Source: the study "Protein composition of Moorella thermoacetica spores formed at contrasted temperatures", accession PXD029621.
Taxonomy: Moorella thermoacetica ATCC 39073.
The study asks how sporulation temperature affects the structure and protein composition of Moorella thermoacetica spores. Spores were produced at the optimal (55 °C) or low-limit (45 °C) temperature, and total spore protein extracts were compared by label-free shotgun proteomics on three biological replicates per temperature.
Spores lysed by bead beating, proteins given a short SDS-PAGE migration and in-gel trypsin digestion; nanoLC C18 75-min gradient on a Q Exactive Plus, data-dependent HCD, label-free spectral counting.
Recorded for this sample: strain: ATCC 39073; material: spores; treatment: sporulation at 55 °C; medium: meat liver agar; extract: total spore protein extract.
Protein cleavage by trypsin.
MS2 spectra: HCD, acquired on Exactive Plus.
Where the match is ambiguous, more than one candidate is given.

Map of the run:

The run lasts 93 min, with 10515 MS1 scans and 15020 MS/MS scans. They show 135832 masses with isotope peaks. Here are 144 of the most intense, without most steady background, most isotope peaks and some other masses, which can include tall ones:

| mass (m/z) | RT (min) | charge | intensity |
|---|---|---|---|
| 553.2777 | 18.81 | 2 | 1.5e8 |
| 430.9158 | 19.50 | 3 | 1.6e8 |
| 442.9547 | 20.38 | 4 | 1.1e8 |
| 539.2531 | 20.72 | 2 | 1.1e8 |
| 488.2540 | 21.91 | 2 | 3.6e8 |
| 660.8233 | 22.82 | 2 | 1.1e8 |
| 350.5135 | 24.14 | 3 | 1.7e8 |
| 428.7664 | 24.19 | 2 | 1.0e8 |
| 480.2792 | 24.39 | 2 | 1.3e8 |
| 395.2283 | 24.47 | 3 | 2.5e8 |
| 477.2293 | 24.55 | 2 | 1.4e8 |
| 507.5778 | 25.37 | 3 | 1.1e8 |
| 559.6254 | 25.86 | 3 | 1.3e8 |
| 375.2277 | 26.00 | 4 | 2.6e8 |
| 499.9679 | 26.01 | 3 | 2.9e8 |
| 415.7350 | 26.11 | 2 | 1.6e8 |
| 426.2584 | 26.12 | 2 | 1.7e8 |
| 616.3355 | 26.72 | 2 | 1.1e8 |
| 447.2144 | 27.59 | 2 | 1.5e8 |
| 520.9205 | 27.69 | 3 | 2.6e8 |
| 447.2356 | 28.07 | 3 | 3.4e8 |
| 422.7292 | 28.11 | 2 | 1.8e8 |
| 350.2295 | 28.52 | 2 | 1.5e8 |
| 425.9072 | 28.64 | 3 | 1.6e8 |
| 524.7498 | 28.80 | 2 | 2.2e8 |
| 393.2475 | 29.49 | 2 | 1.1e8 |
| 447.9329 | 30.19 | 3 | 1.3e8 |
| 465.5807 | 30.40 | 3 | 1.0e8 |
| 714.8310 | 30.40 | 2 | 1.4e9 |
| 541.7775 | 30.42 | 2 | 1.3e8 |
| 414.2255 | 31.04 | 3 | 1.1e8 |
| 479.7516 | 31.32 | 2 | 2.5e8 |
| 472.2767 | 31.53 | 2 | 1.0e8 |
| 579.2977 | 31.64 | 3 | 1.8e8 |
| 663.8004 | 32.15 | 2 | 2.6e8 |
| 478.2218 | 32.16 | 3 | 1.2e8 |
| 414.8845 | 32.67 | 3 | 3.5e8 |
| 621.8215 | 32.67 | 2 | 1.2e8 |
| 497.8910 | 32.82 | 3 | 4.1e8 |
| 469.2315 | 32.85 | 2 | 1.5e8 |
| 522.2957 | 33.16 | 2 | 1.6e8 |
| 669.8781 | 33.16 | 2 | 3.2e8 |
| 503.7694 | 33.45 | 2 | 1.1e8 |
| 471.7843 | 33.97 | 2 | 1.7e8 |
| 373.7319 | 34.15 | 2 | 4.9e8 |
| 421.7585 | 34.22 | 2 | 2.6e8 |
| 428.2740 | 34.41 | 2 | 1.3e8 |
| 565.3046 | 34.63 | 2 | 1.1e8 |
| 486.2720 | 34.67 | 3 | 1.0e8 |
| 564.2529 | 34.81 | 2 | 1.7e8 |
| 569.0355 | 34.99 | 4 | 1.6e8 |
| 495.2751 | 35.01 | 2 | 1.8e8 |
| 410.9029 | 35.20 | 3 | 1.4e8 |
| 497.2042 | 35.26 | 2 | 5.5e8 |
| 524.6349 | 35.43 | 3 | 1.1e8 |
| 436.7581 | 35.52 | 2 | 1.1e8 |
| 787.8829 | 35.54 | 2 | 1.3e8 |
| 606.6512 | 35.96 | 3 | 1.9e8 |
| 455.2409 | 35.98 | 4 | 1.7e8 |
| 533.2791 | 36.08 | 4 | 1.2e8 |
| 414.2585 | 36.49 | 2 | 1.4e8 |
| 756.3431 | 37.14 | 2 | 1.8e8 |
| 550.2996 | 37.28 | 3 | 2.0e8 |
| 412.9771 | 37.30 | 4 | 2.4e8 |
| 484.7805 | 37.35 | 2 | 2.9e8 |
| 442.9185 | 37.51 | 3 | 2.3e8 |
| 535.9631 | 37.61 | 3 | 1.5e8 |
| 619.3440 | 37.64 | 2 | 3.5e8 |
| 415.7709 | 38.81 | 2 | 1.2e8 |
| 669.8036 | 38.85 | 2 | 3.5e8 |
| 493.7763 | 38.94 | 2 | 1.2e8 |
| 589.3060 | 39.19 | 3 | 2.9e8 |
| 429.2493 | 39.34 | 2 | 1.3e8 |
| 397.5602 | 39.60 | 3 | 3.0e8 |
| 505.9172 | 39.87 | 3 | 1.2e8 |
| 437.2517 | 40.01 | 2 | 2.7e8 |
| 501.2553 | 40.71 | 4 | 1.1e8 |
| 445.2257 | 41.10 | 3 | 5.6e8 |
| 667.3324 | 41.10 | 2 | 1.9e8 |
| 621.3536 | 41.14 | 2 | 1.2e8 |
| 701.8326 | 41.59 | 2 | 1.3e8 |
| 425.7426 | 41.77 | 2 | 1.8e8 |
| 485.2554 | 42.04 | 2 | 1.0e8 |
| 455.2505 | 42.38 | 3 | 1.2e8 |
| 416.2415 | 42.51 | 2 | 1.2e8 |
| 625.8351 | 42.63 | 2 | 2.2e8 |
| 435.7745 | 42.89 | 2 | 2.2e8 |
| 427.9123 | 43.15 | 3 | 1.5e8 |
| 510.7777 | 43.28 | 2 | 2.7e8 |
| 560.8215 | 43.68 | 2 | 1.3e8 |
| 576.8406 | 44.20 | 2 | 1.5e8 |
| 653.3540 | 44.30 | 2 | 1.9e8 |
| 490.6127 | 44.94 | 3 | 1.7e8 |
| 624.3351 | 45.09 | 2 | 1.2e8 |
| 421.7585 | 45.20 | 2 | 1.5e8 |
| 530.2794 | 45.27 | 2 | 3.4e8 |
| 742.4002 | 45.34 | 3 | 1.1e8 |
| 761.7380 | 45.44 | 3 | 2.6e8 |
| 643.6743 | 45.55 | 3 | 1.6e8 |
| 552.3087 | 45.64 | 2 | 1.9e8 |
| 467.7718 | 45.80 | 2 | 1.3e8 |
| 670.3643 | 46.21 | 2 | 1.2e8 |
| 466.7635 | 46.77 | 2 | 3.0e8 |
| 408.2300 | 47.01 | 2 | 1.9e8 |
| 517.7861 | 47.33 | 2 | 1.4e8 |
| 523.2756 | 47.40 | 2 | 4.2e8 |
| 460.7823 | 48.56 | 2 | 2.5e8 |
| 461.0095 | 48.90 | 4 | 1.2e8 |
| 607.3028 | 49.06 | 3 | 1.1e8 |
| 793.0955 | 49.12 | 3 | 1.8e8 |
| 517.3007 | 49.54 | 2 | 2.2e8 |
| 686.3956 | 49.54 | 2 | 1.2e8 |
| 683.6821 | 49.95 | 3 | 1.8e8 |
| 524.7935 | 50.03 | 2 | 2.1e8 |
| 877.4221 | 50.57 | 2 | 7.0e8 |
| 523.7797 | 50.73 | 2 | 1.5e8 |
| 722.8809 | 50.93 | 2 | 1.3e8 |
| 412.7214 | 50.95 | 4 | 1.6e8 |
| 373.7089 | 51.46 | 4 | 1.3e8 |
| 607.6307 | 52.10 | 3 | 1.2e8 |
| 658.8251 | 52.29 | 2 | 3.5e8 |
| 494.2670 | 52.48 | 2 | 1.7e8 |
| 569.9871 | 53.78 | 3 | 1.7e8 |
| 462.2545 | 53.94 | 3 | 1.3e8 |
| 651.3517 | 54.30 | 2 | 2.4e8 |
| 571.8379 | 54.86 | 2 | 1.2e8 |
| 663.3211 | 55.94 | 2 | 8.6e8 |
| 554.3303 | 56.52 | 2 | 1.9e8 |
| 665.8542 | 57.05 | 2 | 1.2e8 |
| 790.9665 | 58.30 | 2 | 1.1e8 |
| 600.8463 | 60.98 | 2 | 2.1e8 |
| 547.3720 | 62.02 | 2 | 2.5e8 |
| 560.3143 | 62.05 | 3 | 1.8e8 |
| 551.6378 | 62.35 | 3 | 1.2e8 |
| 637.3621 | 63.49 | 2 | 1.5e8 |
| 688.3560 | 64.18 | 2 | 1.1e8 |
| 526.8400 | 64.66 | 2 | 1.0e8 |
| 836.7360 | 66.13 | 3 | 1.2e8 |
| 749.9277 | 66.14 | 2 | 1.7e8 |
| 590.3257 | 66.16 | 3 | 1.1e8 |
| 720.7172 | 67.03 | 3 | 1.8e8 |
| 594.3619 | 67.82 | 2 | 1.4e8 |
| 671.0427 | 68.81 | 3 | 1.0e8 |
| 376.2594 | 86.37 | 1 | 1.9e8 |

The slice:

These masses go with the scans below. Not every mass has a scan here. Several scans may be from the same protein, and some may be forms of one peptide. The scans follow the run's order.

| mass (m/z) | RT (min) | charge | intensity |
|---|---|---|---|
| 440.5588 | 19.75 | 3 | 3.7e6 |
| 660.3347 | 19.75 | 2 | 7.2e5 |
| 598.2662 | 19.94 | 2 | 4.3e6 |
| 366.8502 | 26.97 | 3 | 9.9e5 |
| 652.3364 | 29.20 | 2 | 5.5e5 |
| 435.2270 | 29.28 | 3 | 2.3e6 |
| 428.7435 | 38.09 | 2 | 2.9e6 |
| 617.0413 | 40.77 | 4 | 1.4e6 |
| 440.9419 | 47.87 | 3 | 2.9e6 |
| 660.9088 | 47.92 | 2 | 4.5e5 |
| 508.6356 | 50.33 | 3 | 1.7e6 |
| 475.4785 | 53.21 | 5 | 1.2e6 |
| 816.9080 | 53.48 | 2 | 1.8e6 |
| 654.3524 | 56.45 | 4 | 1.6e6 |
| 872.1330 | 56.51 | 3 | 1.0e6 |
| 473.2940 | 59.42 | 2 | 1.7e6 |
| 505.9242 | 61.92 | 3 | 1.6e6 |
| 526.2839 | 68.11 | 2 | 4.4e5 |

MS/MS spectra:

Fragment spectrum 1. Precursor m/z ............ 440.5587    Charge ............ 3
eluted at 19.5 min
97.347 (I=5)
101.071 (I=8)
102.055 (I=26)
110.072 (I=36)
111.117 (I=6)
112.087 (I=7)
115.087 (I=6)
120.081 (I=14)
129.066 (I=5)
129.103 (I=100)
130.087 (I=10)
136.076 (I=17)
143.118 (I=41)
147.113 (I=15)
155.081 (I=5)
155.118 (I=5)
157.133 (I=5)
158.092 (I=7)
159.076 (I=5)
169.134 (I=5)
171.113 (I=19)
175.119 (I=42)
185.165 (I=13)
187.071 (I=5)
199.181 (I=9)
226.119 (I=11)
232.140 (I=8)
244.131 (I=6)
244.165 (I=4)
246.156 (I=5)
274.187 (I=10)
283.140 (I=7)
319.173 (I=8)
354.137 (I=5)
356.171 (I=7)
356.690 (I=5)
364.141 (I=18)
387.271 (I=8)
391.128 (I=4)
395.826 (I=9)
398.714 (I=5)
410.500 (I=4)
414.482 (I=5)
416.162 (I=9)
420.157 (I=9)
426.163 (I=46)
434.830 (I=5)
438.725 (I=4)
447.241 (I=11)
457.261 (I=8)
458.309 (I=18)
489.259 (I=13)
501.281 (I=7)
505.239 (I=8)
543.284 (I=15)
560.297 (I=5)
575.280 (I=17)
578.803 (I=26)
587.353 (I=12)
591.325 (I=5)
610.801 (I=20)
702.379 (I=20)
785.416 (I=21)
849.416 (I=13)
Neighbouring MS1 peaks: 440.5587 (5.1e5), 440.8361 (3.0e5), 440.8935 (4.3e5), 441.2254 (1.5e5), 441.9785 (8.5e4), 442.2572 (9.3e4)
Matched peaks: 175.119: y1 +R, 274.187: y2 +V, 387.271: y3 +I, 458.309: y4 +A, 587.353: y5 +E, 702.379: y6 +D, 849.416: y7 +M(+15.99), 489.259: y8 2+ +K, 575.280: y10 2+ +GD, 610.801: y11 2+ +A, 171.113: b2 +VA, 158.092: y1-NH3, 785.416: y7-CH4SO, 457.261: y8-CH4SO 2+, 543.284: y10-CH4SO 2+, 578.803: y11-CH4SO 2+, 143.118: a2, 102.055: imm. E, 112.087: imm. R-NH3
Candidate peptides: {"VAGDKM(+15.99)DEAIVR": 0.99}

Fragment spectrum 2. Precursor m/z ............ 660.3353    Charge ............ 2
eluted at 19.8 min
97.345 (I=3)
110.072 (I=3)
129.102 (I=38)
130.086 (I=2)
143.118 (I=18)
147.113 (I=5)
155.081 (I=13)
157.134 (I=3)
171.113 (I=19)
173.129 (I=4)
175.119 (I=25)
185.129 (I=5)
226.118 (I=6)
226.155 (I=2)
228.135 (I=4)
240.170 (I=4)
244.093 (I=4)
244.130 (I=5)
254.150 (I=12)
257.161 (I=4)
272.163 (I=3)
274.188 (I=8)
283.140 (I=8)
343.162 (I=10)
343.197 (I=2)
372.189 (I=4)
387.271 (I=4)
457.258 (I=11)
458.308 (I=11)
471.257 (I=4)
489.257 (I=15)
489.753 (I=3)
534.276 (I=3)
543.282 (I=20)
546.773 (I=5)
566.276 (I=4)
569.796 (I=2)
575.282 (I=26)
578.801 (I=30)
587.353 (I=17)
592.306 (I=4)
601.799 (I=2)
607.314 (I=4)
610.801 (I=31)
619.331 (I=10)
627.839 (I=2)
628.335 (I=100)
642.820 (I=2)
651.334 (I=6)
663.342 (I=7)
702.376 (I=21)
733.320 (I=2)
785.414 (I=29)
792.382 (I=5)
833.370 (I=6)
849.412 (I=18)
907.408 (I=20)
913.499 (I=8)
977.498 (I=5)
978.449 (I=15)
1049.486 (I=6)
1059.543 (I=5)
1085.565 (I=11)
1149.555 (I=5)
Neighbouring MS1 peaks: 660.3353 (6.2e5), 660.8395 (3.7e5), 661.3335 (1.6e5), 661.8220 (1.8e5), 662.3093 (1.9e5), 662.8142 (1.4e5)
Same neutral mass as scan 1, in a different charge state and at about the same time. Shared peaks include scan 1's y3, y4, y5, y6, y7, y8 2+, y10 2+ and y11 2+.
Matched peaks: 175.119: y1 +R, 274.188: y2 +V, 387.271: y3 +I, 458.308: y4 +A, 587.353: y5 +E, 702.376: y6 +D, 849.412: y7 +M(+15.99), 977.498: y8 +K, 489.257: y8 2+, 546.773: y9 2+ +D, 1149.555: y10 +G, 575.282: y10 2+, 610.801: y11 2+ +A, 171.113: b2 +VA, 228.135: b3 +G, 343.162: b4 +D, 471.257: b5 +K, 733.320: b7 +M(+15.99)D, 257.161: y2-NH3, 785.414: y7-CH4SO, 457.258: y8-CH4SO 2+, 1085.565: y10-CH4SO, 543.282: y10-CH4SO 2+, 566.276: y10-H2O 2+, 578.801: y11-CH4SO 2+, 601.799: y11-H2O 2+, 143.118: a2, 628.335: precursor-CH4SO 2+, 651.334: precursor-H2O 2+, 244.093: internal-AGD, 372.189: internal-AGDK
Candidate peptides: {"VAGDKM(+15.99)DEAIVR": 0.99}

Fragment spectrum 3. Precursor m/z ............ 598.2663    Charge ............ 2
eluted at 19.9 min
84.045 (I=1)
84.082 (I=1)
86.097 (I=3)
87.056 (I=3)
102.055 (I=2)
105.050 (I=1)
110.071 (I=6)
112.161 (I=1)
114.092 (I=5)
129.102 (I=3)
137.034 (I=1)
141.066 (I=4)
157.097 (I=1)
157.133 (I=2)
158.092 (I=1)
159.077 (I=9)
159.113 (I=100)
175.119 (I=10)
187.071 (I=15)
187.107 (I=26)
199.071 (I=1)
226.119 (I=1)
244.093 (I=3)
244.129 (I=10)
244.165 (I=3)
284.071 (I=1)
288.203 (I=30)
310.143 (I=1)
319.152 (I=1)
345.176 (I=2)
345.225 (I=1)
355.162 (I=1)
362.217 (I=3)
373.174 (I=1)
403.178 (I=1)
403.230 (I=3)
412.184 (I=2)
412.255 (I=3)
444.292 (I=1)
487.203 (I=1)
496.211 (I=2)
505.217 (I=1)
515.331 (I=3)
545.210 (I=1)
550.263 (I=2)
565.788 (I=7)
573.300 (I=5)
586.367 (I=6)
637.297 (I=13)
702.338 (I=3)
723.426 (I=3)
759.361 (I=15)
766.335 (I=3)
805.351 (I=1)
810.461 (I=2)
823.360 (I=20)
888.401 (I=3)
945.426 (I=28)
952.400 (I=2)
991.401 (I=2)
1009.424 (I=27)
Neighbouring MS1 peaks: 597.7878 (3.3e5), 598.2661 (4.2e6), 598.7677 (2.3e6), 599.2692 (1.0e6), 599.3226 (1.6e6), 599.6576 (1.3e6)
Matched peaks: 175.119: y1 +R, 288.203: y2 +I, 403.230: y3 +D, 550.263: y4 +M(+15.99), 637.297: y5 +S, 319.152: y5 2+, 766.335: y6 +E, 823.360: y7 +G, 412.184: y7 2+, 952.400: y8 +E, 1009.424: y9 +G, 505.217: y9 2+, 187.107: b2 +SV, 244.129: b3 +G, 373.174: b4 +E, 158.092: y1-NH3, 573.300: y5-CH4SO, 310.143: y5-H2O 2+, 702.338: y6-CH4SO, 759.361: y7-CH4SO, 805.351: y7-H2O, 403.178: y7-H2O 2+, 888.401: y8-CH4SO, 945.426: y9-CH4SO, 496.211: y9-H2O 2+, 226.119: b3-H2O, 355.162: b4-H2O, 159.113: a2, 345.176: a4, 129.102: internal-VG-CO, 157.097: internal-VG, 159.077: internal-GE-CO, 187.071: internal-GE, 244.093: internal-GEG, 84.045: imm. E-H2O, 86.097: imm. L/I, 102.055: imm. E
Candidate peptides: {"SVGEGESM(+15.99)DIR": 0.99}

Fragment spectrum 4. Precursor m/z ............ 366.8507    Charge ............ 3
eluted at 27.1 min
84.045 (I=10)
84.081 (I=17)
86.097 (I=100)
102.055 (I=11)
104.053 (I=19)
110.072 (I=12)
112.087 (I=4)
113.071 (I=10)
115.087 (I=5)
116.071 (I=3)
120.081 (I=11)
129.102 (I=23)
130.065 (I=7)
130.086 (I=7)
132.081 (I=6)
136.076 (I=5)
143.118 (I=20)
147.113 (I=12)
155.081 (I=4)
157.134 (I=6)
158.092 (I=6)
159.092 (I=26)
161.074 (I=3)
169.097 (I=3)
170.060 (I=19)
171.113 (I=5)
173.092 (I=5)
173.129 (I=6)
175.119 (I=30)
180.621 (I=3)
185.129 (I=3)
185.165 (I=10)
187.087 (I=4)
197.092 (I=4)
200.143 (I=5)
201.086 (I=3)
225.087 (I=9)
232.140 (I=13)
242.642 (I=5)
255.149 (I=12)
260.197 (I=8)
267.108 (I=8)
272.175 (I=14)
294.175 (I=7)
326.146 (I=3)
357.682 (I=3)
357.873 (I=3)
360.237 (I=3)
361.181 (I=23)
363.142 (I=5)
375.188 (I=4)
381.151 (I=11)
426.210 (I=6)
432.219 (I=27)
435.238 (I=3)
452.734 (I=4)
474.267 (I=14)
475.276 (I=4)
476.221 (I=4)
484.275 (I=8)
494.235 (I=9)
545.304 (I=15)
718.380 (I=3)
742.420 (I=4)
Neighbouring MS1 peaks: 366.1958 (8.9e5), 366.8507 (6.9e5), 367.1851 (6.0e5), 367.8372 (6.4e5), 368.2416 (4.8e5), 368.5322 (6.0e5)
Matched peaks: 175.119: y1 +R, 361.181: y3 +GE, 474.267: y4 +I, 718.380: y6 +LM, 267.108: b2 +EH, 381.151: b3 +N, 494.235: b4 +L, 158.092: y1-NH3, 363.142: b3-H2O, 476.221: b4-H2O, 102.055: a1, 84.045: imm. E-H2O, 86.097: imm. L/I, 104.053: imm. M, 110.072: imm. H, 112.087: imm. R-NH3
Candidate peptides: {"EHNLMIGER": 0.99}

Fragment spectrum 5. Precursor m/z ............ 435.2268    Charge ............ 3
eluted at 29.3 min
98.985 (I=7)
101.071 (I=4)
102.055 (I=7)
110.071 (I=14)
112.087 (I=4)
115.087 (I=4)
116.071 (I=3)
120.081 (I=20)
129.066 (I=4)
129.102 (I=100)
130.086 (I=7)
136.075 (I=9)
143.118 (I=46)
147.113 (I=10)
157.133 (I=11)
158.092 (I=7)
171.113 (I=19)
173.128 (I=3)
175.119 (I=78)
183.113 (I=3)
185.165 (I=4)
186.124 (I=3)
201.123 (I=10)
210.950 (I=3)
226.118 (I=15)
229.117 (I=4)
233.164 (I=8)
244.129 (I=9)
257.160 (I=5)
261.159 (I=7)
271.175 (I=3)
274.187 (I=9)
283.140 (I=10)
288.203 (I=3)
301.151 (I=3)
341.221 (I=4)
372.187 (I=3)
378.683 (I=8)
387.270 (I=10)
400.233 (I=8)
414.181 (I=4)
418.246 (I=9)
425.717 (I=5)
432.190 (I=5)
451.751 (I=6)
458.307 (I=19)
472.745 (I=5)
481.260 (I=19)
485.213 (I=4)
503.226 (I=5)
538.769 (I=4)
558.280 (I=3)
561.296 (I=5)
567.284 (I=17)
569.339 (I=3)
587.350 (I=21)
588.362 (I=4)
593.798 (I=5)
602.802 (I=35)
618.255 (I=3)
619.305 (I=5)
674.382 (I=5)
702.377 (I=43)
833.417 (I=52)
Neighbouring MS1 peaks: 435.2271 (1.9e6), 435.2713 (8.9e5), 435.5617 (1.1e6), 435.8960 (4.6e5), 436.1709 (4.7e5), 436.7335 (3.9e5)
Compared with scan 1, the neutral mass is about 16.00 Da lighter. Shared peaks include that scan's b2, y1, y2, y3, y4, y5 and y6. Moved by the same mass, divided by the ion's charge: that scan's y7 to 833.417, y8 2+ to 481.260, y10 2+ to 567.284, y11 2+ to 602.802.
Matched peaks: 175.119: y1 +R, 274.187: y2 +V, 387.270: y3 +I, 458.307: y4 +A, 587.350: y5 +E, 702.377: y6 +D, 833.417: y7 +M, 481.260: y8 2+ +K, 538.769: y9 2+ +D, 567.284: y10 2+ +G, 602.802: y11 2+ +A, 171.113: b2 +VA, 158.092: y1-NH3, 257.160: y2-NH3, 569.339: y5-H2O, 472.745: y8-NH3 2+, 558.280: y10-H2O 2+, 593.798: y11-H2O 2+, 143.118: a2, 101.071: internal-AG-CO, 129.066: internal-AG, 244.129: internal-DK, 301.151: internal-GDK, 372.187: internal-AGDK, 432.190: internal-GDKM, 102.055: imm. E, 112.087: imm. R-NH3
Candidate peptides: {"VAGDKMDEAIVR": 0.99}

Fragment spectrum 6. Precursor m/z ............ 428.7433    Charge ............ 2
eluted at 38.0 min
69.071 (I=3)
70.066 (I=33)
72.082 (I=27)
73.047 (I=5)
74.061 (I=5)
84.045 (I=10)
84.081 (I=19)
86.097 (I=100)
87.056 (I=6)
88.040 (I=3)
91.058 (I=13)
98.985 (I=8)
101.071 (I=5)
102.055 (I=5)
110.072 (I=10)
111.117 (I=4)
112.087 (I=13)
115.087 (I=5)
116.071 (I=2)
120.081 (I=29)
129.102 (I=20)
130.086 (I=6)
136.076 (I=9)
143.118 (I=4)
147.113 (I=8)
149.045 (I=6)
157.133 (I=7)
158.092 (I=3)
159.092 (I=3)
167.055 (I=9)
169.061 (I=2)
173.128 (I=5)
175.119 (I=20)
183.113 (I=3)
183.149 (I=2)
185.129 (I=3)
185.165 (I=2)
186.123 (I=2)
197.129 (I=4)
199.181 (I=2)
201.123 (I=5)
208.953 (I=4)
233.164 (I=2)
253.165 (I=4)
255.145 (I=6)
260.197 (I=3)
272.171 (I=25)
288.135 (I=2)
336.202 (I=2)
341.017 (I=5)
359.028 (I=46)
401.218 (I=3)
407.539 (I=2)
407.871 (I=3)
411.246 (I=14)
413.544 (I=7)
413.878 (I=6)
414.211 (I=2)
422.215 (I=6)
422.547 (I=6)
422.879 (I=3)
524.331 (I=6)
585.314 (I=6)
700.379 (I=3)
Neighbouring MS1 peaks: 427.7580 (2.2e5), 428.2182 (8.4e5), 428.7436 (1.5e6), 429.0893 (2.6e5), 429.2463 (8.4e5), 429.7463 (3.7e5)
Matched peaks: no assignments
Candidate peptides: no reliable match

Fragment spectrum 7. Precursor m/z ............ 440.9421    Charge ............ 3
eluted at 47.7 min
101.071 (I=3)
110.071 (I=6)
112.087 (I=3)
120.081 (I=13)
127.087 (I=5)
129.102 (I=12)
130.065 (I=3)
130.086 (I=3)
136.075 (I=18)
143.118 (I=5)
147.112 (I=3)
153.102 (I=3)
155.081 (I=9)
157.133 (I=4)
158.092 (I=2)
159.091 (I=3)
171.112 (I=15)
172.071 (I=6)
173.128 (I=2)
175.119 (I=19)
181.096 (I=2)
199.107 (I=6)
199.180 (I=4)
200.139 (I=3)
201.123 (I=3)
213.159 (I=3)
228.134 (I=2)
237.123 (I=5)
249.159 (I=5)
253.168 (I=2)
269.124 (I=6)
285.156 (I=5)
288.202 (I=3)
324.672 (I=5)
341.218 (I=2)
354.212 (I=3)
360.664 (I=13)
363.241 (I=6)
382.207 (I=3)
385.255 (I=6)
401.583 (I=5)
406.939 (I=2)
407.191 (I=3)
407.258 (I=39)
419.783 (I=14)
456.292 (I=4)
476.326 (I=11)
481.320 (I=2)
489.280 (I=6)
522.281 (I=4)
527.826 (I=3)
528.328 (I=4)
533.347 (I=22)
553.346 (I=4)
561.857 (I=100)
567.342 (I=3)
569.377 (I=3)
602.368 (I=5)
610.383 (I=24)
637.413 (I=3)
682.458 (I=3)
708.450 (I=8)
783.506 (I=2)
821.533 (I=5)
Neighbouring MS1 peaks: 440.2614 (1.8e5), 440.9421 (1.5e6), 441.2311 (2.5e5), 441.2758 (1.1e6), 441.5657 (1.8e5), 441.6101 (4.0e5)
Matched peaks: 175.119: y1 +R, 288.202: y2 +L, 385.255: y3 +P, 363.241: y6 2+ +ALR, 419.783: y7 2+ +I, 476.326: y8 2+ +I, 533.347: y9 2+ +N, 561.857: y10 2+ +G, 610.383: y11 2+ +P, 407.258: y11 3+, 199.107: b2 +TP, 158.092: y1-NH3, 637.413: y5-NH3, 708.450: y6-NH3, 821.533: y7-NH3, 553.346: y10-NH3 2+, 181.096: b2-H2O, 171.112: a2, 228.134: a3, 127.087: internal-PG-CO, 155.081: internal-PG, 172.071: internal-GN, 269.124: internal-PGN, 285.156: internal-GNI, 341.218: internal-NII, 382.207: internal-PGNI, 112.087: imm. R-NH3
Candidate peptides: {"TPGNIIALRPLR": 0.99}

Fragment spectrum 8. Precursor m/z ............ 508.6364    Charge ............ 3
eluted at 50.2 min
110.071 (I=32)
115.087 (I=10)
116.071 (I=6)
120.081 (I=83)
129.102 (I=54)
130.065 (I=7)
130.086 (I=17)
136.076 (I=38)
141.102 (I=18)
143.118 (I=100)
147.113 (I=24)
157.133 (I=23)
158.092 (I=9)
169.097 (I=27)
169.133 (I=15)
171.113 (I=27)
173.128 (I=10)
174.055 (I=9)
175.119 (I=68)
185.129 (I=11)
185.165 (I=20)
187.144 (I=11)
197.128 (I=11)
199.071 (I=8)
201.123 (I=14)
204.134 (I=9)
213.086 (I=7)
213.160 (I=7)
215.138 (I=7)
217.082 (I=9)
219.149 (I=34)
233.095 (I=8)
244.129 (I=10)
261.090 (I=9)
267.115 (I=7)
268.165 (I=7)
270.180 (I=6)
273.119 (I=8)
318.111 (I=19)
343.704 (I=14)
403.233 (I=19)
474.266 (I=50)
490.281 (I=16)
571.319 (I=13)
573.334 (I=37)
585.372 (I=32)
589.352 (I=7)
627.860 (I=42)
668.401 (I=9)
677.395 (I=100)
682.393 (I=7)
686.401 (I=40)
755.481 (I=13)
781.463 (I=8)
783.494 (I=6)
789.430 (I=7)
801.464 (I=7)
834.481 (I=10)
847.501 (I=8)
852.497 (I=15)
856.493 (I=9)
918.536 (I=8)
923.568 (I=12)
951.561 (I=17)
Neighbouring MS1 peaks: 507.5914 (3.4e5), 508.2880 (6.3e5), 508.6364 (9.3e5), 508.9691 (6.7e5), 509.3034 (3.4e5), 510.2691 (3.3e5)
Matched peaks: 175.119: y1 +R, 403.233: y3 +LD, 474.266: y4 +A, 573.334: y5 +V, 856.493: y8 +PSV, 571.319: y10 2+ +RE, 627.860: y11 2+ +L, 677.395: y12 2+ +V, 171.113: b2 +GI, 270.180: b3 +V, 852.497: b8, 951.561: b9 +V, 158.092: y1-NH3, 273.119: y2-NH3, 834.481: b8-H2O, 143.118: a2, 923.568: a9, 157.133: internal-AL-CO, 185.129: internal-AL, 185.165: internal-IV-CO, 213.160: internal-IV
Candidate peptides: {"GIVLREPSVVALDR": 0.99}

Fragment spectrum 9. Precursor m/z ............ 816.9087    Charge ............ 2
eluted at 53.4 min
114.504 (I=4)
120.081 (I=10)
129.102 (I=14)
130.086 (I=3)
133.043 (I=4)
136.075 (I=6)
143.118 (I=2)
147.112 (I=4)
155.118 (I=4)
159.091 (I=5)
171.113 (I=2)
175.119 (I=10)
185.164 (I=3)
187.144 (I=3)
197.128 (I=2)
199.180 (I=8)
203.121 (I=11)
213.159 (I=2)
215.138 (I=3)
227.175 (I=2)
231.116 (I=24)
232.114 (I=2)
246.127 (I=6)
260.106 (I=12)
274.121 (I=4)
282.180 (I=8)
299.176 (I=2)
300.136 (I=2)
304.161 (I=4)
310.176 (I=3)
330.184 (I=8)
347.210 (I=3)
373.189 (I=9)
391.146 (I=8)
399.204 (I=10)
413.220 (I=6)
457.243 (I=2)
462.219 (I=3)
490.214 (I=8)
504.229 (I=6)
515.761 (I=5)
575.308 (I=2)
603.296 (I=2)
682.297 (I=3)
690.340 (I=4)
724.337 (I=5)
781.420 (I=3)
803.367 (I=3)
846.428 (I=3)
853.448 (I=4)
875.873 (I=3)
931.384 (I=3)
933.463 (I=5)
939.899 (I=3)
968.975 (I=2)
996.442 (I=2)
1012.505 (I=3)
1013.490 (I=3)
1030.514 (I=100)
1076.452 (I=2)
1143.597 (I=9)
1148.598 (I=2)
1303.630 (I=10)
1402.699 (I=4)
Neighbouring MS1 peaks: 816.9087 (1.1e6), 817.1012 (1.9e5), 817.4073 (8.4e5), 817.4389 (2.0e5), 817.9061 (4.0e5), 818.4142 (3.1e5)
Matched peaks: 175.119: y1 +R, 304.161: y2 +E, 690.340: y6, 846.428: y8 +GV, 933.463: y9 +S, 1030.514: y10 +P, 515.761: y10 2+, 1143.597: y11 +I, 1303.630: y12 +C(+57.02), 1402.699: y13 +V, 231.116: b2 +VM, 330.184: b3 +V, 490.214: b4 +C(+57.02), 603.296: b5 +I, 1012.505: y10-H2O, 1013.490: y10-NH3, 203.121: a2, 462.219: a4, 246.127: internal-C(+57.02)I-CO, 260.106: internal-VC(+57.02), 274.121: internal-C(+57.02)I, 373.189: internal-VC(+57.02)I, 391.146: internal-MVC(+57.02), 504.229: internal-MVC(+57.02)I, 133.043: imm. C(cam)
Candidate peptides: {"VMVC(+57.02)IPSGVTGVEER": 0.99}

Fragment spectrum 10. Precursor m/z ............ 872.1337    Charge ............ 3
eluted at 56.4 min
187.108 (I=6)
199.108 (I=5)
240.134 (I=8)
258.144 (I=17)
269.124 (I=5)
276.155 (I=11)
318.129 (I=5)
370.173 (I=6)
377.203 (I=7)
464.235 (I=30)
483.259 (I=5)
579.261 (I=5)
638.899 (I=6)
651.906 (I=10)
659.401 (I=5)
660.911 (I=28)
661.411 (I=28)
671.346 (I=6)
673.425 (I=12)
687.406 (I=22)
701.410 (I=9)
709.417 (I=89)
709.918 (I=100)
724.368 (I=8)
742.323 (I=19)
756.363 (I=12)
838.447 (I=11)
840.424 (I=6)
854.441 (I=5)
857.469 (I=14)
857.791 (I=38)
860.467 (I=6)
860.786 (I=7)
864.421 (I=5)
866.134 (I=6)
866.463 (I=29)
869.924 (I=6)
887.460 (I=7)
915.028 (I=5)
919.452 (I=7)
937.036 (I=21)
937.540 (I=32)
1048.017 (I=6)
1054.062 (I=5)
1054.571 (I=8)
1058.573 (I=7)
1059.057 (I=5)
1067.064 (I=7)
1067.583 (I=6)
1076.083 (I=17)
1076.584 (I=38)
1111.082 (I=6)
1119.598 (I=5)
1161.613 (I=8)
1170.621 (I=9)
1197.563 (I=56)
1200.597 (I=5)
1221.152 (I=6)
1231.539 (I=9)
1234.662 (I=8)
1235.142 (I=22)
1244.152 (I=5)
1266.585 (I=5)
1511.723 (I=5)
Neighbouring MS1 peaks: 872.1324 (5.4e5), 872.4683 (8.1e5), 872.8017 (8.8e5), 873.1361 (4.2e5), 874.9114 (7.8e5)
Matched peaks: 276.155: y2 +EK, 377.203: y3 +T, 464.235: y4 +S, 579.261: y5 +D, 742.323: y6 +Y, 1197.563: y11, 838.447: y23 3+, 199.108: b2 +TP, 370.173: b4 +GN, 483.259: b5 +I, 651.906: b12 2+, 709.417: b13 2+ +D, 937.036: b18 2+, 1076.083: b20 2+ +YD, 1119.598: b21 2+ +S, 258.144: y2-H2O, 1111.082: b21-NH3 2+, 1161.613: b22-NH3 2+, 866.134: precursor-H2O 3+, 866.463: precursor-NH3 3+, 269.124: internal-PGN, 318.129: internal-STE, 709.918: b13 2+ iso1, 937.540: b18 2+ iso1, 1076.584: b20 2+ iso1
Candidate peptides: {"TPGNIIALRPLRDGVIADYDSTEK": 0.90}

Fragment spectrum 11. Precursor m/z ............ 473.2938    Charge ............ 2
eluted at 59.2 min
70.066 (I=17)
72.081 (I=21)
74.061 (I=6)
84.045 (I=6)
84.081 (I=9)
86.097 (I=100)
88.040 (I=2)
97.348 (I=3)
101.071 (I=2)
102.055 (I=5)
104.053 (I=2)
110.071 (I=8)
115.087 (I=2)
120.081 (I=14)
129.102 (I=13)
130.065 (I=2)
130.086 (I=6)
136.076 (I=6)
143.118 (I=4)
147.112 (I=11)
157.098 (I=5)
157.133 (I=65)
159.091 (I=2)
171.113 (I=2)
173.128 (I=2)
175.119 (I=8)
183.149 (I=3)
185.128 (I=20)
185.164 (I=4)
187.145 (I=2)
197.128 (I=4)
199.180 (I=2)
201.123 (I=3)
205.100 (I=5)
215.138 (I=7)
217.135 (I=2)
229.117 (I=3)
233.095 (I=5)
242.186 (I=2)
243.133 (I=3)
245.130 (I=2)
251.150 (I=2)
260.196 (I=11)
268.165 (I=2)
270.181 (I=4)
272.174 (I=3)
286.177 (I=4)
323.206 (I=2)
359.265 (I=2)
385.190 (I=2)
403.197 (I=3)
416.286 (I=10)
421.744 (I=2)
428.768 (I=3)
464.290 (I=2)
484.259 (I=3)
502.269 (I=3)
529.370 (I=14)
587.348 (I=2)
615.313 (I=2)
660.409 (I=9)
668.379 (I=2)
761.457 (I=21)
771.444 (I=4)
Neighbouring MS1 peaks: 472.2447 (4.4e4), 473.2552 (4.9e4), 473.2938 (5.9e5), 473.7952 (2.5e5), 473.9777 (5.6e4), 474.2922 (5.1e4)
Matched peaks: 147.112: y1 +K, 260.196: y2 +L, 359.265: y3 +V, 416.286: y4 +G, 529.370: y5 +L, 660.409: y6 +M, 761.457: y7 +T, 185.128: b2 +AL, 286.177: b3 +T, 129.102: y1-H2O, 130.086: y1-NH3, 242.186: y2-H2O, 428.768: y8-H2O 2+, 268.165: b3-H2O, 668.379: b7-H2O, 157.133: a2, 464.290: precursor-H2O 2+, 143.118: internal-LG-CO, 157.098: internal-GV, 171.113: internal-LG, 187.145: internal-LT-CO, 197.128: internal-LT-H2O, 205.100: internal-TM-CO, 215.138: internal-LT, 217.135: internal-ML-CO, 233.095: internal-TM, 245.130: internal-ML, 270.181: internal-LGV, 403.197: internal-TMLG, 72.081: imm. V, 74.061: imm. T, 84.081: imm. K-NH3, 86.097: imm. L/I, 104.053: imm. M
Candidate peptides: {"ALTMLGVLK": 0.99}

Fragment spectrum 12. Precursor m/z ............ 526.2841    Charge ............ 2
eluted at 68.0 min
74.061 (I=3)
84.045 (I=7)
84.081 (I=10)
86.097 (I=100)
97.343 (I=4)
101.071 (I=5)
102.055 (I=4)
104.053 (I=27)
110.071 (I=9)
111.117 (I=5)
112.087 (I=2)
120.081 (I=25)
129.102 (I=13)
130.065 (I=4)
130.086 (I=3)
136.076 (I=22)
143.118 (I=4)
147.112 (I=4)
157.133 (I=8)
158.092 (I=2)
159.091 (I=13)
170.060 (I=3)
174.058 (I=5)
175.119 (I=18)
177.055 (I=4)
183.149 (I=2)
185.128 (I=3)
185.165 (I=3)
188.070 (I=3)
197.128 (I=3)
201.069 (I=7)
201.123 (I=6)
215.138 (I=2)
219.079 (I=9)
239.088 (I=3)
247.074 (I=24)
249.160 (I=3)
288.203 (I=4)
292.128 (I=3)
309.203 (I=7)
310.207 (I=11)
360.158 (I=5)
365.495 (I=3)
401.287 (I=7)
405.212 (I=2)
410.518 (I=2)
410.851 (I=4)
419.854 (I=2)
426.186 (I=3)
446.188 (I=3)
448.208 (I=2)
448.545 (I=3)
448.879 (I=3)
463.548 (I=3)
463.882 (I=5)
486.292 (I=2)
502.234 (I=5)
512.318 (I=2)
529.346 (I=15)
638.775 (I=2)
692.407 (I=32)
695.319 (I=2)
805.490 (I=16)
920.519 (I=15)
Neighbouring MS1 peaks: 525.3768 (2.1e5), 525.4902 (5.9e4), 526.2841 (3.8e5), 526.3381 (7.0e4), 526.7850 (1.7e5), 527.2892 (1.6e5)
Matched peaks: 175.119: y1 +R, 288.203: y2 +L, 401.287: y3 +L, 529.346: y4 +Q, 692.407: y5 +Y, 805.490: y6 +I, 920.519: y7 +D, 247.074: b2 +MD, 360.158: b3 +I, 158.092: y1-NH3, 512.318: y4-NH3, 219.079: a2, 292.128: internal-YQ, 405.212: internal-IYQ, 84.045: imm. Q-NH3, 86.097: imm. L/I, 101.071: imm. Q, 104.053: imm. M, 112.087: imm. R-NH3, 136.076: imm. Y
Candidate peptides: {"MDIYQLLR": 0.99}

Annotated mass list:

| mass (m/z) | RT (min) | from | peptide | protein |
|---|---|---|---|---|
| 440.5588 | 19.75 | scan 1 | VAGDKM(+15.99)DEAIVR | mreB |
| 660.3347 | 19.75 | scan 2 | VAGDKM(+15.99)DEAIVR | mreB |
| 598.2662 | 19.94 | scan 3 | SVGEGESM(+15.99)DIR | mreB |
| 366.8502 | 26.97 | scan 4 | EHNLMIGER | mreB |
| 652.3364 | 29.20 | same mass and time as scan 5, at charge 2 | VAGDKMDEAIVR | mreB |
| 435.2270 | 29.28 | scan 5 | VAGDKMDEAIVR | mreB |
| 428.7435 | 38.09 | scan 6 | not assigned | - |
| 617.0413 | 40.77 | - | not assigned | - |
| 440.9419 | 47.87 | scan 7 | TPGNIIALRPLR | mreB |
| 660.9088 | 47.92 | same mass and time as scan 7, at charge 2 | TPGNIIALRPLR | mreB |
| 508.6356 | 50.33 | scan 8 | GIVLREPSVVALDR | mreB |
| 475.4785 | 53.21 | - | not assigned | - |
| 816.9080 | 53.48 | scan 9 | VMVC(+57.02)IPSGVTGVEER | mreB |
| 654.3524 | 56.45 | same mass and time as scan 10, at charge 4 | TPGNIIALRPLRDGVIADYDSTEK | mreB |
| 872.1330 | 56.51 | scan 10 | TPGNIIALRPLRDGVIADYDSTEK | mreB |
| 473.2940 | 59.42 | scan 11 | ALTMLGVLK | mreB |
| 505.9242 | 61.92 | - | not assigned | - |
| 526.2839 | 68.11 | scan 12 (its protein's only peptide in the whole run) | MDIYQLLR | 2-hydroxyglutaryl-CoA dehydratase, D-component (Q2RJR8) (rests on one peptide) |

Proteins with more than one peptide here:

- Scans 1, 2, 3, 4, 5, 7, 8, 9, 10 and 11: 8 peptides of Cell shape-determining protein MreB (mreB, Q2RFY6). These scans cover residues 25-38, 57-80, 100-114, 179-190, 195-203, 218-228 and 323-331 of its 345 residues.